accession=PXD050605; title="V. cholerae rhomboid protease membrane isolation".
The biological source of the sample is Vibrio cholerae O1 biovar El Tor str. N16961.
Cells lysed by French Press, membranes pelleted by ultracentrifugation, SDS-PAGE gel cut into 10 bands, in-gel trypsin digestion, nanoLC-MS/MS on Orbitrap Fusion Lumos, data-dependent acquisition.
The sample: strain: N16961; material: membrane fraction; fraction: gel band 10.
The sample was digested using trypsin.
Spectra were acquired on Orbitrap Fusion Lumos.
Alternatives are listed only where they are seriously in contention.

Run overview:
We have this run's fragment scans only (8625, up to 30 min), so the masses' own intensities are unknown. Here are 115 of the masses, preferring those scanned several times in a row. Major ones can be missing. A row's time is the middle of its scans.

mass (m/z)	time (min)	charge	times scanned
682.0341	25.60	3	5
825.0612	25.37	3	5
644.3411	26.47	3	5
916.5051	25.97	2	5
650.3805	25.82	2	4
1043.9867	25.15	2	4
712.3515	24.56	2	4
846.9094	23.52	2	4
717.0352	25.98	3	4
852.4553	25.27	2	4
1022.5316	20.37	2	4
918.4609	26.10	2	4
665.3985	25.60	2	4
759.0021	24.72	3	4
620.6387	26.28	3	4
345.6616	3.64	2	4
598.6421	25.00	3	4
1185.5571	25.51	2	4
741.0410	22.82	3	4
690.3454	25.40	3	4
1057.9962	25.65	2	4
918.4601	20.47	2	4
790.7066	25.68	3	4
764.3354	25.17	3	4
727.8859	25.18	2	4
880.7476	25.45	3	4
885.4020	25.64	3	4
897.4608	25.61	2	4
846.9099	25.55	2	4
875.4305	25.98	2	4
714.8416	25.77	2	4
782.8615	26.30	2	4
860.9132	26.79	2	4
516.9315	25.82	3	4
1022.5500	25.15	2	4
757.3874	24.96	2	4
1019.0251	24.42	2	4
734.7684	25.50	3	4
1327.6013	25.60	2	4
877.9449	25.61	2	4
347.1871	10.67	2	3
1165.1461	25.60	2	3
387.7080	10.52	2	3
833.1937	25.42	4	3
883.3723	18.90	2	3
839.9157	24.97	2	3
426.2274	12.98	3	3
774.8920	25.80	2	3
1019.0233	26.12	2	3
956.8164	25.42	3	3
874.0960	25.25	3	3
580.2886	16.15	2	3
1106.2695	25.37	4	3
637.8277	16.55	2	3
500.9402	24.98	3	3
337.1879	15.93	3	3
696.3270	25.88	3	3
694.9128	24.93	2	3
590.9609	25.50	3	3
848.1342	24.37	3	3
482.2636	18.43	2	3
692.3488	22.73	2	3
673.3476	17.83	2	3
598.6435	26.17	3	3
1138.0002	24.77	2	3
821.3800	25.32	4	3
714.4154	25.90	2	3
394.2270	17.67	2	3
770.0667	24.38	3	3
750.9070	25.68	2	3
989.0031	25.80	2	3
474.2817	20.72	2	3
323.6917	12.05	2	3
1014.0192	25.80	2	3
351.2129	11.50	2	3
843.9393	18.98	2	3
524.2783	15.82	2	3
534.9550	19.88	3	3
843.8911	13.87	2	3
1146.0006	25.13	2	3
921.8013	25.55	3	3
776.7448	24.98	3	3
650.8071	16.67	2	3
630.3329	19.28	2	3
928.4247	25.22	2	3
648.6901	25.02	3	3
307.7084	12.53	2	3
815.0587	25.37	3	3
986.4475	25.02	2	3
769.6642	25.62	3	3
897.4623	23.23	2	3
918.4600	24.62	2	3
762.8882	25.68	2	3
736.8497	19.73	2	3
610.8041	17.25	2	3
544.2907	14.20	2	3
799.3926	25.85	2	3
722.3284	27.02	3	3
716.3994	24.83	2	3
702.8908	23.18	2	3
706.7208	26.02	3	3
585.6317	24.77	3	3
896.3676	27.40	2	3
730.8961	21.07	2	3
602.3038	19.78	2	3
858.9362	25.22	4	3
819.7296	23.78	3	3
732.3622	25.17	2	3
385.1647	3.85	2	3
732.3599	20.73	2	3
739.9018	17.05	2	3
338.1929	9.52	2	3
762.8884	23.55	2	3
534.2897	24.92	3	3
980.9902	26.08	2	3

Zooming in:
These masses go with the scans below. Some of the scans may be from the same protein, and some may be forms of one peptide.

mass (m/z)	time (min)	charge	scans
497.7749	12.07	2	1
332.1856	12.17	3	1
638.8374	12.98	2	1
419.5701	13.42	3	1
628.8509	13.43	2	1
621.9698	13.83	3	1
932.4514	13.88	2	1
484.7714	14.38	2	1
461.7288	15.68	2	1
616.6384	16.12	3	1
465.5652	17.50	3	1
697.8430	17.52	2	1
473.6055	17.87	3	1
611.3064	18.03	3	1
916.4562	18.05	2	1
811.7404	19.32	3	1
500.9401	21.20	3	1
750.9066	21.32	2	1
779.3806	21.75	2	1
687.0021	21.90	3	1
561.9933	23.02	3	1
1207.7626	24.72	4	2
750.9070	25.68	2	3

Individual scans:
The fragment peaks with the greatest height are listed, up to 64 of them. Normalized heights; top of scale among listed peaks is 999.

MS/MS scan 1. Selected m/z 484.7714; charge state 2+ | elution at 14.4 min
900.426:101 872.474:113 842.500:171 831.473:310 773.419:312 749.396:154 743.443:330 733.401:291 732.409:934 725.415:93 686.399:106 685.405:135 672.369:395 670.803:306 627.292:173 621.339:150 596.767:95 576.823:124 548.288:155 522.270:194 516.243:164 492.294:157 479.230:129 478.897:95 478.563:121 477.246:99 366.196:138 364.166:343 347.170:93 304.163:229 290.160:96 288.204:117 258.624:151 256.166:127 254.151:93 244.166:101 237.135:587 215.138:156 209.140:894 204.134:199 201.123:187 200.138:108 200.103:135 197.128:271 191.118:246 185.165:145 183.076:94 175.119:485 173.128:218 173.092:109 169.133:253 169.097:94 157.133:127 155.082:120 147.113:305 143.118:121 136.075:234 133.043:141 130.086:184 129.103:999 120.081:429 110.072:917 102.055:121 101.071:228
Assignments:
y1 147.11
y2 204.13
y3 364.17
y4 477.25
y5 548.29
y7 732.41
y8 831.47
b2 237.14
b5 492.29
y1-H2O 129.10
y1-NH3 130.09
b3-H2O 290.16
a2 209.14
internal-AIA 256.17
imm(H) 110.07
imm(C(cam)) 133.04
Sequence: HVAIALC(cam)GK (0.99)
Source protein: Bifunctional aspartokinase/homoserine dehydrogenase (VC_2684, Q9KNP7)

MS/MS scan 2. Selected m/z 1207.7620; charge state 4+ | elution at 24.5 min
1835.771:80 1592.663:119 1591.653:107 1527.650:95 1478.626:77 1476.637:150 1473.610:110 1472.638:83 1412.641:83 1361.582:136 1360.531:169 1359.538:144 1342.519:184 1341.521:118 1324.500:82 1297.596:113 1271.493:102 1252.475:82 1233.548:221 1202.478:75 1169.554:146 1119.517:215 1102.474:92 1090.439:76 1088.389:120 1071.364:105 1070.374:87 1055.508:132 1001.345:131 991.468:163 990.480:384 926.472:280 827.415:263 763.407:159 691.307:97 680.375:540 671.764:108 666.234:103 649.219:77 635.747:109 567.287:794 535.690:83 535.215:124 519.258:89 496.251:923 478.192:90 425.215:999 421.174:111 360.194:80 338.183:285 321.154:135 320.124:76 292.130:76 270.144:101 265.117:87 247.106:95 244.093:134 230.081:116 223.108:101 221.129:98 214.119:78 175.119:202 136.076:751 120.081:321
Assignments: -
Sequence: no peptide assigned

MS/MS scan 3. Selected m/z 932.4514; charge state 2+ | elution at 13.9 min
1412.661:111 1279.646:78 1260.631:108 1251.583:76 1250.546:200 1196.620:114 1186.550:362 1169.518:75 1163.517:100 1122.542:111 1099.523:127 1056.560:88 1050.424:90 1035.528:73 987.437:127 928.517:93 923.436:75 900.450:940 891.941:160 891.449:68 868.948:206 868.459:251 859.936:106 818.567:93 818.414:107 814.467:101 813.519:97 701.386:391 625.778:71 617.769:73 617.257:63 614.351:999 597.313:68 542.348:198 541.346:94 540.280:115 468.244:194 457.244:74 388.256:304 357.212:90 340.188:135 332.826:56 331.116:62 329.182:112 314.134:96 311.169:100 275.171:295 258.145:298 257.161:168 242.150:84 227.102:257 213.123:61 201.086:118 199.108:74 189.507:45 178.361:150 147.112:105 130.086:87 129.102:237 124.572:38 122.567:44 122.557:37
Assignments:
y1 147.11
y2 275.17
y3 388.26
y5 614.35
y6 701.39
y7 814.47
y8 928.52
y9 1056.56
y11 1260.63
b3 329.18
b4 457.24
b9 1050.42
b10 1163.52
b11 1250.55
b11^2 625.78
y1-H2O 129.10
y1-NH3 130.09
y2-H2O 257.16
y2-NH3 258.15
y5-NH3 597.31
y11-CH4SO 1196.62
b3-H2O 311.17
b5-CH4SO 540.28
b10-CH4SO 1099.52
b11-CH4SO 1186.55
b11-NH3^2 617.26
prec-CH4SO^2 900.45
prec-H2O^2 923.44
internal-PE-CO 199.11
internal-AE 201.09
internal-PE 227.10
internal-LQ 242.15
internal-SPE 314.13
internal-PEL 340.19
internal-PELQ 468.24
Sequence: KAEQM(ox)GM(ox)QNLSPELQK (0.99)
Source protein: Sec-independent protein translocase protein TatB (tatB, P57063)

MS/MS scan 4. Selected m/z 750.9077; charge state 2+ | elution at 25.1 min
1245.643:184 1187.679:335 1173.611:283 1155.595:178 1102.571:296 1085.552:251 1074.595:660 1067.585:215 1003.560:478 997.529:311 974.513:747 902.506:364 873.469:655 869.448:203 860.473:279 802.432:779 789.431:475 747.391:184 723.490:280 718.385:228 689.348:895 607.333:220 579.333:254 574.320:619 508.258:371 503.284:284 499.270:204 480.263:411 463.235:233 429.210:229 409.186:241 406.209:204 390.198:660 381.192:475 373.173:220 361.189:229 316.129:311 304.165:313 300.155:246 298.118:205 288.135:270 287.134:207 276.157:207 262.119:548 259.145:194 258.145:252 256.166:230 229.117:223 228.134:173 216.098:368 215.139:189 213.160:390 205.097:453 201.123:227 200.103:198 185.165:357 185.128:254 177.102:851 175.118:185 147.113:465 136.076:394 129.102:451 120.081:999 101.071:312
Assignments:
y1 147.11
y2 276.16
y7 747.39
y8 860.47
y9 997.53
y9^2 499.27
y11 1245.64
b3 256.17
b8 869.45
b10 1067.59
y1-H2O 129.10
y2-H2O 258.15
imm(F) 120.08
Sequence: AAITFHLDVVSAEK (0.99)
Source protein: ATP synthase epsilon chain (atpC, Q9KNH6)
Likely interfering peptide: GFGFVVIAASQAQTAIDALNEK/3 at m/z 750.73, with b2 205.10, b3 262.12, y3 390.20, b4 409.19, y4 503.28, b5 508.26, y5 574.32, y6 689.35, y7 802.43, y8 873.47, y9 974.51, y10 1102.57, y11 1173.61

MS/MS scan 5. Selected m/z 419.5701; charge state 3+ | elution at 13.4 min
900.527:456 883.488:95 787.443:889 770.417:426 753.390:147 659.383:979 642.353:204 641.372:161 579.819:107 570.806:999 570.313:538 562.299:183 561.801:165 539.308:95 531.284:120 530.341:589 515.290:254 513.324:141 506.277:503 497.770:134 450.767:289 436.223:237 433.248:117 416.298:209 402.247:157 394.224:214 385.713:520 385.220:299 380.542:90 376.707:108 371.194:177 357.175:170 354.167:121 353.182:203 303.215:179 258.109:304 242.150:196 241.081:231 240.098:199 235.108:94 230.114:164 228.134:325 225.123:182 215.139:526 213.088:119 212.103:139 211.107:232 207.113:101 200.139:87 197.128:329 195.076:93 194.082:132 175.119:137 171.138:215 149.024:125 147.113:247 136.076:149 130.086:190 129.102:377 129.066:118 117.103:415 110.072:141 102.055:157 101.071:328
Assignments:
y1 147.11
y2 303.22
y3 416.30
y4 530.34
y5 659.38
y6 787.44
y6^2 394.22
y7 900.53
y7^2 450.77
y8^2 515.29
b2 228.13
b3 357.18
y1-H2O 129.10
y1-NH3 130.09
y5-H2O 641.37
y5-NH3 642.35
y6-NH3 770.42
y6-H2O^2 385.22
y6-NH3^2 385.71
y9-H2O^2 570.31
y9-NH3^2 570.81
b2-NH3 211.11
a2 200.14
internal-QE-CO 230.11
internal-QE-H2O 240.10
internal-LQ 242.15
internal-QE 258.11
internal-QEL-H2O 353.18
internal-QEL 371.19
imm(Q) 101.07
imm(E) 102.06
Sequence: VQELQENLRK (0.99)
Source protein: Sec-independent protein translocase protein TatB (tatB, P57063)

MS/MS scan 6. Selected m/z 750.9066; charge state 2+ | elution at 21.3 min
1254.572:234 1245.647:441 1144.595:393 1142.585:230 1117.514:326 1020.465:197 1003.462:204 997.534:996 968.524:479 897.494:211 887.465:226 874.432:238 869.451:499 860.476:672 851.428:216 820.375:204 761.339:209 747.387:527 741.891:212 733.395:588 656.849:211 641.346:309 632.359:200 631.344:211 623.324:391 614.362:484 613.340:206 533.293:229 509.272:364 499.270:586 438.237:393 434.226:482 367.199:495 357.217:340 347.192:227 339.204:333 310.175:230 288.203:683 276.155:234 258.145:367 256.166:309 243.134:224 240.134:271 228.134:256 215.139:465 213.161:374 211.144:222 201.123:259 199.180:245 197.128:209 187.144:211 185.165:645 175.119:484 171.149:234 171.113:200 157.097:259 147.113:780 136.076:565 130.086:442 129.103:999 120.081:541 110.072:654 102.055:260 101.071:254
Same precursor as scan 4, but 4 min earlier. Recurring here: scan 4's b8, y1, y2, y7, y8, y9, y9^2 and y11.
Assignments:
y1 147.11
y2 276.16
y3 347.19
y4 434.23
y5 533.29
y6 632.36
y7 747.39
y8 860.48
y9 997.53
y9^2 499.27
y10 1144.60
y11 1245.65
y11^2 623.32
b3 256.17
b4 357.22
b6 641.35
b8 869.45
b9 968.52
b12^2 613.34
y1-H2O 129.10
y1-NH3 130.09
y2-H2O 258.15
y6-H2O 614.36
b4-H2O 339.20
b8-H2O 851.43
prec-H2O^2 741.89
internal-IT-CO 187.14
internal-IT-H2O 197.13
internal-IT 215.14
imm(E) 102.06
imm(H) 110.07
imm(F) 120.08
Sequence: AAITFHLDVVSAEK (0.99)
Source protein: ATP synthase epsilon chain (atpC, Q9KNH6)

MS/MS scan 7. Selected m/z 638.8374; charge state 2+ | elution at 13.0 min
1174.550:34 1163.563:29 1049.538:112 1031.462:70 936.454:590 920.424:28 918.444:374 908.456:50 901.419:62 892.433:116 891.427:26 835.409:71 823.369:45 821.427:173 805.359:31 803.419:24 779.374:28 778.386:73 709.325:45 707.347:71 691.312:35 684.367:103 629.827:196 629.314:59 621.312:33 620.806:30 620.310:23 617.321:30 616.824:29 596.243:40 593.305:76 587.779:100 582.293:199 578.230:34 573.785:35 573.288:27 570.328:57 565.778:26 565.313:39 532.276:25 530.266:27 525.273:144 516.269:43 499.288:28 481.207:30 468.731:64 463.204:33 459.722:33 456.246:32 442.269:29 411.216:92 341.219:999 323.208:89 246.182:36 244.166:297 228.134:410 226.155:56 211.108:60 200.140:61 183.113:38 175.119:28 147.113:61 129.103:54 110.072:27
Assignments:
y1 147.11
y2 244.17
y4 442.27
y5 499.29
y6 570.33
y7 684.37
y8 821.43
y8^2 411.22
y10 1049.54
y10^2 525.27
y11^2 582.29
b2 228.13
b3 341.22
b4 456.25
b5 593.31
b6 707.35
b7 778.39
b8 835.41
b9 936.45
b9^2 468.73
b11^2 565.78
y1-H2O 129.10
y2-H2O 226.16
y8-H2O 803.42
y10-H2O^2 516.27
y11-H2O^2 573.29
y11-NH3^2 573.79
b2-NH3 211.11
b3-H2O 323.21
b9-H2O 918.44
b9-H2O^2 459.72
a2 200.14
a5 565.31
a9 908.46
prec-H2O^2 629.83
imm(H) 110.07
Sequence: LNIDHNAGTPPK (0.99)
Source protein: Thioredoxin (VC_0306, Q9KV51)

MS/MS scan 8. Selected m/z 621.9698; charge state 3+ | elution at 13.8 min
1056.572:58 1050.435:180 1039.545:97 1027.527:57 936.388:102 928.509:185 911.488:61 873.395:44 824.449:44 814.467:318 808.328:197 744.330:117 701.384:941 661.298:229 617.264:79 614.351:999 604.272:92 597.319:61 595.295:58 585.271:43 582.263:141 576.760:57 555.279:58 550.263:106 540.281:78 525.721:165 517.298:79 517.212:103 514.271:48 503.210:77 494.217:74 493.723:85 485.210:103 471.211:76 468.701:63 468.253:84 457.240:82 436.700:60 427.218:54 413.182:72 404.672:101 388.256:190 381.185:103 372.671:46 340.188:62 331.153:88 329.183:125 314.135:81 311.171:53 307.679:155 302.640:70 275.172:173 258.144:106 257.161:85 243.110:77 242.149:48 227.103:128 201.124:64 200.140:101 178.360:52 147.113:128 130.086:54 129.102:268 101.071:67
Same neutral mass as scan 3, in a different charge state and at about the same time. The peaks in common include that scan's y1, y2, y3, y5, y6, y7, y8 and y9.
Assignments:
y1 147.11
y2 275.17
y3 388.26
y4 517.30
y5 614.35
y5^2 307.68
y6 701.38
y7 814.47
y8 928.51
y9 1056.57
b2 200.14
b3 329.18
b4 457.24
b5 604.27
b5^2 302.64
b6 661.30
b6^2 331.15
b7 808.33
b7^2 404.67
b8 936.39
b8^2 468.70
b9 1050.44
b9^2 525.72
b10^2 582.26
y1-H2O 129.10
y1-NH3 130.09
y2-H2O 257.16
y2-NH3 258.14
y5-NH3 597.32
y8-NH3 911.49
y9-NH3 1039.55
b3-H2O 311.17
b5-CH4SO 540.28
b7-CH4SO 744.33
b9-NH3^2 517.21
b11-NH3^2 617.26
internal-LS 201.12
internal-PE 227.10
internal-LQ 242.15
internal-QN 243.11
internal-SPE 314.14
internal-PEL 340.19
internal-LSPE 427.22
imm(Q) 101.07
Sequence: KAEQM(ox)GM(ox)QNLSPELQK (0.99)
Source protein: Sec-independent protein translocase protein TatB (tatB, P57063)

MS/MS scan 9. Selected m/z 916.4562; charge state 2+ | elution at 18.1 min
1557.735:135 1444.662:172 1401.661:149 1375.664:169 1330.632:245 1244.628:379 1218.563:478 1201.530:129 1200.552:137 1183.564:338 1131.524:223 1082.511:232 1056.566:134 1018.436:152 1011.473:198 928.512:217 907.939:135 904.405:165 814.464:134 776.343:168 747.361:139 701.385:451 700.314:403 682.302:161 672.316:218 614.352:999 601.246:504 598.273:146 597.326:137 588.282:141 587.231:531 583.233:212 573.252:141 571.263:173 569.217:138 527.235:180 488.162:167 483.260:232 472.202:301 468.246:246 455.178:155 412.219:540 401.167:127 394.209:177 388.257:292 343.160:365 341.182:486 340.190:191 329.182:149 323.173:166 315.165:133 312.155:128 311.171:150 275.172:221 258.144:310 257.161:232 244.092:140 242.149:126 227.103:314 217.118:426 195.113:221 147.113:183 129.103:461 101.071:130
Against scan 8, the neutral mass is about 31.99 Da lighter. Recurring here: scan 8's y1, y2, y3, y5, y6, y7, y8 and y9. Shifted by that mass: that scan's b7 to 776.34, b8 to 904.41, b9 to 1018.44.
Assignments:
y1 147.11
y2 275.17
y3 388.26
y5 614.35
y6 701.39
y7 814.46
y8 928.51
y9 1056.57
y11 1244.63
y12 1375.66
b3 329.18
b5 588.28
b7 776.34
b8 904.41
b9 1018.44
b10 1131.52
b11 1218.56
b13 1444.66
b14 1557.74
y1-H2O 129.10
y2-H2O 257.16
y2-NH3 258.14
y5-NH3 597.33
b3-H2O 311.17
b3-NH3 312.16
b5-NH3 571.26
b11-H2O 1200.55
b11-NH3 1201.53
prec-NH3^2 907.94
internal-PE 227.10
internal-LQ 242.15
internal-NLS 315.17
internal-NLSP 412.22
internal-PELQ 468.25
imm(Q) 101.07
Sequence: KAEQMGMQNLSPELQK (0.99)
Source protein: Sec-independent protein translocase protein TatB (tatB, P57063)

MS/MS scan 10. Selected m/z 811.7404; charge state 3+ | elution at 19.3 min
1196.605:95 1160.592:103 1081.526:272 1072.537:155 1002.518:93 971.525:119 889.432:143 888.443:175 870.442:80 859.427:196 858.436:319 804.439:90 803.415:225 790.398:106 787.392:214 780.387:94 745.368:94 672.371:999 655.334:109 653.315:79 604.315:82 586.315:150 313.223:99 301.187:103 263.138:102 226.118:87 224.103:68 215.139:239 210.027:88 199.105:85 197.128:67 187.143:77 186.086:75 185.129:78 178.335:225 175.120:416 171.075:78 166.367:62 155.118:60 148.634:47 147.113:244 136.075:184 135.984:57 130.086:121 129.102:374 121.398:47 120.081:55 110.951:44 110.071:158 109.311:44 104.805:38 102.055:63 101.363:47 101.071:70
Assignments:
y1 175.12
y6 672.37
y7 787.39
y8 858.44
y9 971.53
b3 313.22
b6 586.32
b9 888.44
b22^2 1072.54
y6-NH3 655.33
b9-H2O 870.44
Sequence: KIATGDTSNLGDTSTLADPSVVDR (0.90)
Source protein: Acetyl-coenzyme A synthetase (acsA, Q9KV59)

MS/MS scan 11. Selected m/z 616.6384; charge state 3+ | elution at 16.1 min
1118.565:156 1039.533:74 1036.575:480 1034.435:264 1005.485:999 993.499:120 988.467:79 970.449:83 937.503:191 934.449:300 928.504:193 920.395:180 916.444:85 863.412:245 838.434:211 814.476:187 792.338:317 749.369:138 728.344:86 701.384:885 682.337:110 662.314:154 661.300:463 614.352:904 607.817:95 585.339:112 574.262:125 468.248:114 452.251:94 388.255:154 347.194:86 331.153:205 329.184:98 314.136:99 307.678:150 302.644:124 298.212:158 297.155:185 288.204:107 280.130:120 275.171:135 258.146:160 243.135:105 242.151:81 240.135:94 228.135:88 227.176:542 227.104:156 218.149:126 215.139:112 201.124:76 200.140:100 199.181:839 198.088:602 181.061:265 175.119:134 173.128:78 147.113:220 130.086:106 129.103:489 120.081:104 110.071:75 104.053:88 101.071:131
Compared with scan 8, this peptide measures about 15.99 Da lighter. Shared peaks include scan 8's y1, y2, y3, y5, y5^2, y6, y7 and y8. Shifted by that mass, divided by the ion's charge: scan 8's b7 to 792.34, b8 to 920.40, b9 to 1034.44, b10^2 to 574.26.
Assignments:
y1 147.11
y2 275.17
y3 388.26
y5 614.35
y5^2 307.68
y6 701.38
y7 814.48
y8 928.50
b2 200.14
b3 329.18
b5^2 302.64
b6 661.30
b6^2 331.15
b7 792.34
b8 920.40
b9 1034.44
b10^2 574.26
y1-H2O 129.10
y1-NH3 130.09
y2-NH3 258.15
y9-NH3 1039.53
b7-CH4SO 728.34
internal-SPE 314.14
internal-PELQ 468.25
imm(Q) 101.07
imm(M) 104.05
Sequence: KAEQM(ox)GMQNLSPELQK (0.99)
Source protein: Sec-independent protein translocase protein TatB (tatB, P57063)

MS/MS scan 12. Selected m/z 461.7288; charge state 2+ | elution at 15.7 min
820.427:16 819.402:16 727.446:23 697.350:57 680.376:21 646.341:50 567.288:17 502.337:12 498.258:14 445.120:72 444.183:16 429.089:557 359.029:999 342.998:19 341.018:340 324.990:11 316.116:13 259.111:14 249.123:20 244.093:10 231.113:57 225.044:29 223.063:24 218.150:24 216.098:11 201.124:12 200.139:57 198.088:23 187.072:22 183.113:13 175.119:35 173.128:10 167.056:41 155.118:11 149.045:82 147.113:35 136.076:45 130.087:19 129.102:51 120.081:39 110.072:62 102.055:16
Assignments:
y1 147.11
y2 218.15
y6 646.34
y1-H2O 129.10
y1-NH3 130.09
y2-H2O 200.14
y2-NH3 201.12
b2-H2O 259.11
a1 102.06
a2 249.12
imm(F) 120.08
Sequence: EFGEEIAK (0.90)
Source protein: Transcriptional repressor NrdR (nrdR, Q9KPU0)

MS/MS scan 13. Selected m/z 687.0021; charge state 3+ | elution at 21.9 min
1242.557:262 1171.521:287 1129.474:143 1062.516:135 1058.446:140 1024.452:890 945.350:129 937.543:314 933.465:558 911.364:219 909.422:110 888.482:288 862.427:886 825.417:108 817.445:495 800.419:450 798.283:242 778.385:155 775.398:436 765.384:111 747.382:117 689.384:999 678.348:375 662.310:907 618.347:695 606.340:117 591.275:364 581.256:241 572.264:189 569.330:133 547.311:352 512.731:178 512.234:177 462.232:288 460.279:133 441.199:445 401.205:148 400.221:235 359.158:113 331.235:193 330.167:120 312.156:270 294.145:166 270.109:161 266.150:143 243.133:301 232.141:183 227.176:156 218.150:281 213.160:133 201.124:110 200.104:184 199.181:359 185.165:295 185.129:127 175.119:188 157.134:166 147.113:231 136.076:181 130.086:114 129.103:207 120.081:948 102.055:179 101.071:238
Assignments:
y1 147.11
y2 218.15
y3 331.24
y4 460.28
y5 547.31
y6 618.35
y7 689.38
y8 817.45
y9 888.48
b2 227.18
b5 606.34
b7 778.39
b8 909.42
b9 1024.45
b9^2 512.73
b10 1171.52
b11 1242.56
y1-H2O 129.10
y1-NH3 130.09
y2-NH3 201.12
y8-NH3 800.42
y8-H2O^2 400.22
a2 199.18
internal-LA-CO 157.13
internal-LA 185.13
internal-AQ 200.10
internal-EL 243.13
internal-SEL-H2O 312.16
internal-SEL 330.17
internal-AASE 359.16
internal-ASEL 401.21
imm(Q) 101.07
imm(E) 102.06
imm(F) 120.08
Sequence: ILNQHGDMDFAQAASELAK (0.99)
Source protein: ATP synthase epsilon chain (atpC, Q9KNH6)

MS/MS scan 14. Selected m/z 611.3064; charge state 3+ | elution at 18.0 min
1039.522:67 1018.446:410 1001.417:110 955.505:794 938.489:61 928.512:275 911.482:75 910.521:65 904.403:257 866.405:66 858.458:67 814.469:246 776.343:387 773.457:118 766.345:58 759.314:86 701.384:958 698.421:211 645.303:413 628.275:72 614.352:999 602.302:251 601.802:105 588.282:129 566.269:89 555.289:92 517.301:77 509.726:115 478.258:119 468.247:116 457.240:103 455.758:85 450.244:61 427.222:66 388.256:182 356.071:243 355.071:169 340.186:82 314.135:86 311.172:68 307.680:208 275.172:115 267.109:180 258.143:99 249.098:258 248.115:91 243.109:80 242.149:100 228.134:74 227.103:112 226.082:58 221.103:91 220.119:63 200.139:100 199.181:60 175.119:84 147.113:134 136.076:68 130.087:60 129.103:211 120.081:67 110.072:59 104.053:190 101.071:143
The same neutral mass as scan 9, at another charge and at about the same time. Recurring here: scan 9's b9, y1, y2, y3, y5, y6, y7 and y8.
Assignments:
y1 147.11
y2 275.17
y3 388.26
y4 517.30
y5 614.35
y5^2 307.68
y6 701.38
y7 814.47
y8 928.51
b2 200.14
b4 457.24
b5 588.28
b6 645.30
b7 776.34
b8 904.40
b9 1018.45
b9^2 509.73
b10^2 566.27
y1-H2O 129.10
y1-NH3 130.09
y2-NH3 258.14
y8-NH3 911.48
y8-H2O^2 455.76
b3-H2O 311.17
b4-H2O^2 220.12
b6-NH3 628.28
b7-NH3 759.31
b9-NH3 1001.42
internal-PE 227.10
internal-NL 228.13
internal-LQ 242.15
internal-QN 243.11
internal-SPE 314.14
internal-PEL 340.19
internal-LSPE 427.22
internal-PELQ 468.25
imm(Q) 101.07
imm(M) 104.05
Sequence: KAEQMGMQNLSPELQK (0.99)
Source protein: Sec-independent protein translocase protein TatB (tatB, P57063)

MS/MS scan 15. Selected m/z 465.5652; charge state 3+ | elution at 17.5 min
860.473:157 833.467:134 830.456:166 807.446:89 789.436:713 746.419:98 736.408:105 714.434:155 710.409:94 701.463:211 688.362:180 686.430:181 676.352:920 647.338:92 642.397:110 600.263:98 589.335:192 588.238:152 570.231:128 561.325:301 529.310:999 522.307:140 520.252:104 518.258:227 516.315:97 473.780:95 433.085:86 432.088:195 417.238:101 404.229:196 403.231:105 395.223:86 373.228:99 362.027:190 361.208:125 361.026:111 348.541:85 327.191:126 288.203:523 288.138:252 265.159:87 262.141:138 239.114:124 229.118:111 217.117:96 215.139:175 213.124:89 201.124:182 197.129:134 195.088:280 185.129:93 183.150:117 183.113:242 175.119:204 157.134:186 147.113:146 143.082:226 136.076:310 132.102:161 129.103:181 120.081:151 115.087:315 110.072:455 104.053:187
Assignments:
y1 175.12
y2 288.20
y3 403.23
y4 516.32
y5^2 327.19
y7 807.45
y7^2 404.23
b2 239.11
b5 588.24
y7-H2O 789.44
y7-H2O^2 395.22
b5-H2O 570.23
internal-PGHID 520.25
imm(H) 110.07
imm(F) 120.08
Sequence: HTSFDPGHIDIR (0.99)
Source protein: Acetyl-coenzyme A synthetase (acsA, Q9KV59)

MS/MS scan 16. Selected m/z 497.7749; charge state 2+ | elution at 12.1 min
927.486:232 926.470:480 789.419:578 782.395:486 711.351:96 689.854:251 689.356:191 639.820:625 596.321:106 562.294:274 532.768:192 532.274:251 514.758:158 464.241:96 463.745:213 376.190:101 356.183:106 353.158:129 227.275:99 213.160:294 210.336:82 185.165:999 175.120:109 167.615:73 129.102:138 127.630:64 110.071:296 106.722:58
Assignments:
y1 175.12
y5 596.32
y6 711.35
y6^2 356.18
y7 782.40
b2 213.16
a2 185.17
imm(H) 110.07
Sequence: LVADGHQVR (0.99)
Source protein: Transcriptional repressor NrdR (nrdR, Q9KPU0)

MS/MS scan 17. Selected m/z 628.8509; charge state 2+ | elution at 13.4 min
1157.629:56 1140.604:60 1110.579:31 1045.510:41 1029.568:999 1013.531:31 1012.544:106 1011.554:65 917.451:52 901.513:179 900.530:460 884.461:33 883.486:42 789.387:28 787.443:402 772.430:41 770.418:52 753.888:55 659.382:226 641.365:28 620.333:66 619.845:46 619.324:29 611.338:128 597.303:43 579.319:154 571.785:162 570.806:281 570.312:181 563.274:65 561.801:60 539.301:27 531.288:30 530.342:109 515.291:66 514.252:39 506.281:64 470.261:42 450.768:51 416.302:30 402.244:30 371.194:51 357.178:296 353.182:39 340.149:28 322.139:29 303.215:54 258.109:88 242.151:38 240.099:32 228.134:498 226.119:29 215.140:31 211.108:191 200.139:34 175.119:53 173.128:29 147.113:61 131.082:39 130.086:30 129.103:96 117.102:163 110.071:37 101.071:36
Same neutral mass as scan 5, at another charge and at about the same time. Shared peaks include that scan's y2, y3, y4, y5, y6, y7, y7^2 and y8^2.
Assignments:
y1 147.11
y2 303.22
y3 416.30
y4 530.34
y5 659.38
y6 787.44
y7 900.53
y7^2 450.77
y8 1029.57
y8^2 515.29
y9 1157.63
y9^2 579.32
b2 228.13
b3 357.18
b4 470.26
y1-H2O 129.10
y1-NH3 130.09
y6-NH3 770.42
y8-H2O 1011.55
y8-NH3 1012.54
y8-H2O^2 506.28
y9-NH3 1140.60
y9-H2O^2 570.31
y9-NH3^2 570.81
b2-NH3 211.11
b3-NH3 340.15
a2 200.14
prec-H2O^2 619.85
internal-QE-H2O 240.10
internal-LQ 242.15
internal-QE 258.11
internal-QEL-H2O 353.18
internal-QEL 371.19
imm(Q) 101.07
Sequence: VQELQENLRK (0.99)
Source protein: Sec-independent protein translocase protein TatB (tatB, P57063)

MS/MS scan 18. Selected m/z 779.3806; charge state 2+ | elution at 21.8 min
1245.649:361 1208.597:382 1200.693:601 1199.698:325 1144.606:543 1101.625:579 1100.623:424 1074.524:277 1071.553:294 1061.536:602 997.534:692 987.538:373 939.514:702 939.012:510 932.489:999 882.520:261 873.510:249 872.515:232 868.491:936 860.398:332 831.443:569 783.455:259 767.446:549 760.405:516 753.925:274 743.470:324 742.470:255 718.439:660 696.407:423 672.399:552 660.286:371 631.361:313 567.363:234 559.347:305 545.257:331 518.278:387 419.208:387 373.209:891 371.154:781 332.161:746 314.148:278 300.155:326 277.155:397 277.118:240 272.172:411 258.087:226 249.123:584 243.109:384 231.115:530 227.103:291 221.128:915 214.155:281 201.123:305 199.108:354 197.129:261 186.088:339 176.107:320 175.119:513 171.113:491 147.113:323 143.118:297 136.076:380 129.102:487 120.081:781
Assignments:
y1 175.12
y2 272.17
y3 419.21
y4 518.28
y5 631.36
y6 760.41
y7 831.44
y8 932.49
y9 1061.54
y10 1208.60
b2 249.12
y5-CH4SO 567.36
y6-CH4SO 696.41
y7-CH4SO 767.45
y8-CH4SO 868.49
y9-CH4SO 997.53
y10-CH4SO 1144.61
y11-CH4SO 1245.65
b2-H2O 231.12
b3-H2O 332.16
a2 221.13
imm(F) 120.08
Sequence: FTTFETAELVM(ox)PR (0.90)
Source protein: Transcriptional repressor NrdR (nrdR, Q9KPU0)

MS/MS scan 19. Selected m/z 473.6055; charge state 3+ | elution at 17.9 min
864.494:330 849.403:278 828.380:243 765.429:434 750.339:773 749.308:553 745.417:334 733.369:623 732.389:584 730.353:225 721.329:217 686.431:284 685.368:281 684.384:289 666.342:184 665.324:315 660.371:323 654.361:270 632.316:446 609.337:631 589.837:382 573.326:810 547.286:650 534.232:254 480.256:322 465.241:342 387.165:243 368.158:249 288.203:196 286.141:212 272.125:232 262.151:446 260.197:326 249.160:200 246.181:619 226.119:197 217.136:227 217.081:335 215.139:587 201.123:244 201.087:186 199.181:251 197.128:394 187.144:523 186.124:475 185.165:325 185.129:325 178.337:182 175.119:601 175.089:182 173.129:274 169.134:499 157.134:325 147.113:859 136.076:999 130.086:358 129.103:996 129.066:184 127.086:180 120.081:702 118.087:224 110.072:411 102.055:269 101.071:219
Assignments:
y1 147.11
y2 260.20
y5 609.34
y7 765.43
y8 864.49
b2 185.13
y1-H2O 129.10
y1-NH3 130.09
a2 157.13
imm(E) 102.06
imm(H) 110.07
Sequence: IAEAAVVGVPHDIK (0.90)
Source protein: Acetyl-coenzyme A synthetase (acsA, Q9KV59)

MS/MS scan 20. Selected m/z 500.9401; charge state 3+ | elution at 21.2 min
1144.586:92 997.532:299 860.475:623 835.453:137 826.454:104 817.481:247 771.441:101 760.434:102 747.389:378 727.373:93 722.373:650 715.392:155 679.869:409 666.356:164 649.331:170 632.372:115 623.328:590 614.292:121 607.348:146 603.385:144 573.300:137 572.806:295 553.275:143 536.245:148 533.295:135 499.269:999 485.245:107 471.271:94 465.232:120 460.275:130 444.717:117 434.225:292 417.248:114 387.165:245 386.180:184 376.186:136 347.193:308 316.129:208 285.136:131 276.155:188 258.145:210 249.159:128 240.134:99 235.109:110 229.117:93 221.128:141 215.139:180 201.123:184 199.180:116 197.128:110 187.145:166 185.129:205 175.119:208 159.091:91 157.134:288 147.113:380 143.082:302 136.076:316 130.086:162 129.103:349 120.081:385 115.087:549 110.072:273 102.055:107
Same neutral mass as scan 6, in a different charge state and at about the same time. Shared peaks include scan 6's y3, y4, y5, y7, y8, y9, y9^2 and y11^2.
Assignments:
y1 147.11
y2 276.16
y3 347.19
y4 434.23
y5 533.30
y7 747.39
y8 860.48
y9 997.53
y9^2 499.27
y10^2 572.81
y11^2 623.33
y12^2 679.87
y13^2 715.39
b2 143.08
y1-H2O 129.10
y1-NH3 130.09
y2-H2O 258.15
a2 115.09
internal-AI-CO 157.13
internal-AI 185.13
internal-IT-CO 187.15
internal-IT-H2O 197.13
internal-LD-CO 201.12
internal-IT 215.14
internal-LD 229.12
internal-FH 285.14
imm(E) 102.06
imm(H) 110.07
imm(F) 120.08
Sequence: AAITFHLDVVSAEK (0.99)
Source protein: ATP synthase epsilon chain (atpC, Q9KNH6)

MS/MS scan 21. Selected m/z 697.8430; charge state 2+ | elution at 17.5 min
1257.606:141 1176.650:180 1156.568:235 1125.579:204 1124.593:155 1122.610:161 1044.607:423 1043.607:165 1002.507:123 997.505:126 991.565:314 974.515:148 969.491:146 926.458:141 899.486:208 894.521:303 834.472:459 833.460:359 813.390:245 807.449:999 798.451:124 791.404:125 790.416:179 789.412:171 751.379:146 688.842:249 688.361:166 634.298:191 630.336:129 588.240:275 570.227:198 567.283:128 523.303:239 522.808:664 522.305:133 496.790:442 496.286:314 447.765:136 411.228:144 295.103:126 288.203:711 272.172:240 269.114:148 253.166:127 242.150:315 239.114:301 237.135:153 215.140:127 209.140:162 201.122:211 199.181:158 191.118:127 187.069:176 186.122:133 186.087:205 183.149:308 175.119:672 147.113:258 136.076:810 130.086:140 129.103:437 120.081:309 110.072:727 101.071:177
The same neutral mass as scan 15, in a different charge state and at about the same time. Recurring here: that scan's b2, b5, y1, y2 and y7.
Assignments:
y1 175.12
y2 288.20
y7 807.45
y10 1156.57
y11 1257.61
b2 239.11
b5 588.24
y7-NH3 790.42
b5-H2O 570.23
prec-H2O^2 688.84
imm(H) 110.07
imm(F) 120.08
Sequence: HTSFDPGHIDIR (0.90)
Source protein: Acetyl-coenzyme A synthetase (acsA, Q9KV59)

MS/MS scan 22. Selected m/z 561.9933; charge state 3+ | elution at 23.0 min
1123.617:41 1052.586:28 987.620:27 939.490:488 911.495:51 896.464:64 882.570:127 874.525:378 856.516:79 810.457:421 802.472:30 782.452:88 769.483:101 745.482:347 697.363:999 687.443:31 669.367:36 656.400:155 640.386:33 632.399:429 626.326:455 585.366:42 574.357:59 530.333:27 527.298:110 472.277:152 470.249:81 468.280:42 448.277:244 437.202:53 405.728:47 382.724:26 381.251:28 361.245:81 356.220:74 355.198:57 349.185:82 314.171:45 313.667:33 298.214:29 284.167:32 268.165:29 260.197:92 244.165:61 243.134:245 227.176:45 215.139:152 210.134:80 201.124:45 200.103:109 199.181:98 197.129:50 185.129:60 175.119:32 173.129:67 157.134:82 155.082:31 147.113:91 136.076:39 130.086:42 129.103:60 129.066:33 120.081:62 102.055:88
Assignments:
y1 147.11
y2 260.20
y3 361.25
y4 448.28
y6 632.40
y7 745.48
y8 874.53
b6 626.33
b6^2 313.67
b7 697.36
b7^2 349.19
b8^2 405.73
b9 939.49
b9^2 470.25
b11 1123.62
y1-H2O 129.10
y1-NH3 130.09
y8-H2O 856.52
a7 669.37
a9 911.50
internal-AI-CO 157.13
internal-IS-CO 173.13
internal-AI 185.13
internal-PV 197.13
internal-IS 201.12
internal-TI 215.14
internal-IE 243.13
internal-LAI 298.21
internal-AIE 314.17
internal-PVSA 355.20
internal-IEL 356.22
imm(E) 102.06
Sequence: RPVSADAIELAISTIK (0.99)
Source protein: Transcriptional repressor NrdR (nrdR, Q9KPU0)

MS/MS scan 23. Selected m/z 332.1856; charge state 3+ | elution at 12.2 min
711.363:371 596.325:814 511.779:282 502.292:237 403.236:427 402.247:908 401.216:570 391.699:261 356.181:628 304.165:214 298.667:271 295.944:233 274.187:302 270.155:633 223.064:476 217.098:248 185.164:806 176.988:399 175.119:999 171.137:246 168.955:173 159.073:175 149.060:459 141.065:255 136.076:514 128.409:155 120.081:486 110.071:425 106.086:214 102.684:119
The same neutral mass as scan 16, at another charge and at about the same time. Shared peaks include scan 16's y1, y5 and y6^2.
Assignments:
y1 175.12
y2 274.19
y3 402.25
y4^2 270.16
y5 596.33
y5^2 298.67
y6^2 356.18
y7^2 391.70
a2 185.16
imm(H) 110.07
Sequence: LVADGHQVR (0.99)
Source protein: Transcriptional repressor NrdR (nrdR, Q9KPU0)

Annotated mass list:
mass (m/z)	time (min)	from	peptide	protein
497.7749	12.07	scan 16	LVADGHQVR	nrdR
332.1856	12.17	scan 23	LVADGHQVR	nrdR
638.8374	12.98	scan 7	LNIDHNAGTPPK	Thioredoxin (Q9KV51)
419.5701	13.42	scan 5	VQELQENLRK	tatB
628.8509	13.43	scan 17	VQELQENLRK	tatB
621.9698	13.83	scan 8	KAEQM(ox)GM(ox)QNLSPELQK	tatB
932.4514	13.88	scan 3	KAEQM(ox)GM(ox)QNLSPELQK	tatB
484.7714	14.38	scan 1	HVAIALC(cam)GK	Bifunctional aspartokinase/homoserine dehydrogenase (Q9KNP7)
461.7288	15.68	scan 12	EFGEEIAK	nrdR
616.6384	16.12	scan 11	KAEQM(ox)GMQNLSPELQK	tatB
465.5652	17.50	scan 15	HTSFDPGHIDIR	acsA
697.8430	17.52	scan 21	HTSFDPGHIDIR	acsA
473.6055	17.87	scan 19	IAEAAVVGVPHDIK	acsA
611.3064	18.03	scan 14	KAEQMGMQNLSPELQK	tatB
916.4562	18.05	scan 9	KAEQMGMQNLSPELQK	tatB
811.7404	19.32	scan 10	KIATGDTSNLGDTSTLADPSVVDR	acsA
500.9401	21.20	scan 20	AAITFHLDVVSAEK	atpC
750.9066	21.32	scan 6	AAITFHLDVVSAEK	atpC
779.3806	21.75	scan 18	FTTFETAELVM(ox)PR	nrdR
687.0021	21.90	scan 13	ILNQHGDMDFAQAASELAK	atpC
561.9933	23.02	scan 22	RPVSADAIELAISTIK	nrdR
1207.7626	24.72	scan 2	unknown	-
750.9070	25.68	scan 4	AAITFHLDVVSAEK	atpC

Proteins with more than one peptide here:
- Scans 3, 5, 8, 9, 11, 14 and 17: 2 peptides of Sec-independent protein translocase protein TatB (tatB, P57063). These scans cover residues 56-80 of its 133 residues.
- Scans 4, 6, 13 and 20: 2 peptides of ATP synthase epsilon chain (atpC, Q9KNH6). These scans cover residues 2-15 and 107-125 of its 140 residues.
- Scans 10, 15, 19 and 21: 3 peptides of Acetyl-coenzyme A synthetase (acsA, Q9KV59). These scans cover residues 57-68, 542-555 and 617-640 of its 649 residues.
- Scans 12, 16, 18, 22 and 23: 4 peptides of Transcriptional repressor NrdR (nrdR, Q9KPU0). These scans cover residues 18-26, 38-50, 77-92 and 139-146 of its 149 residues.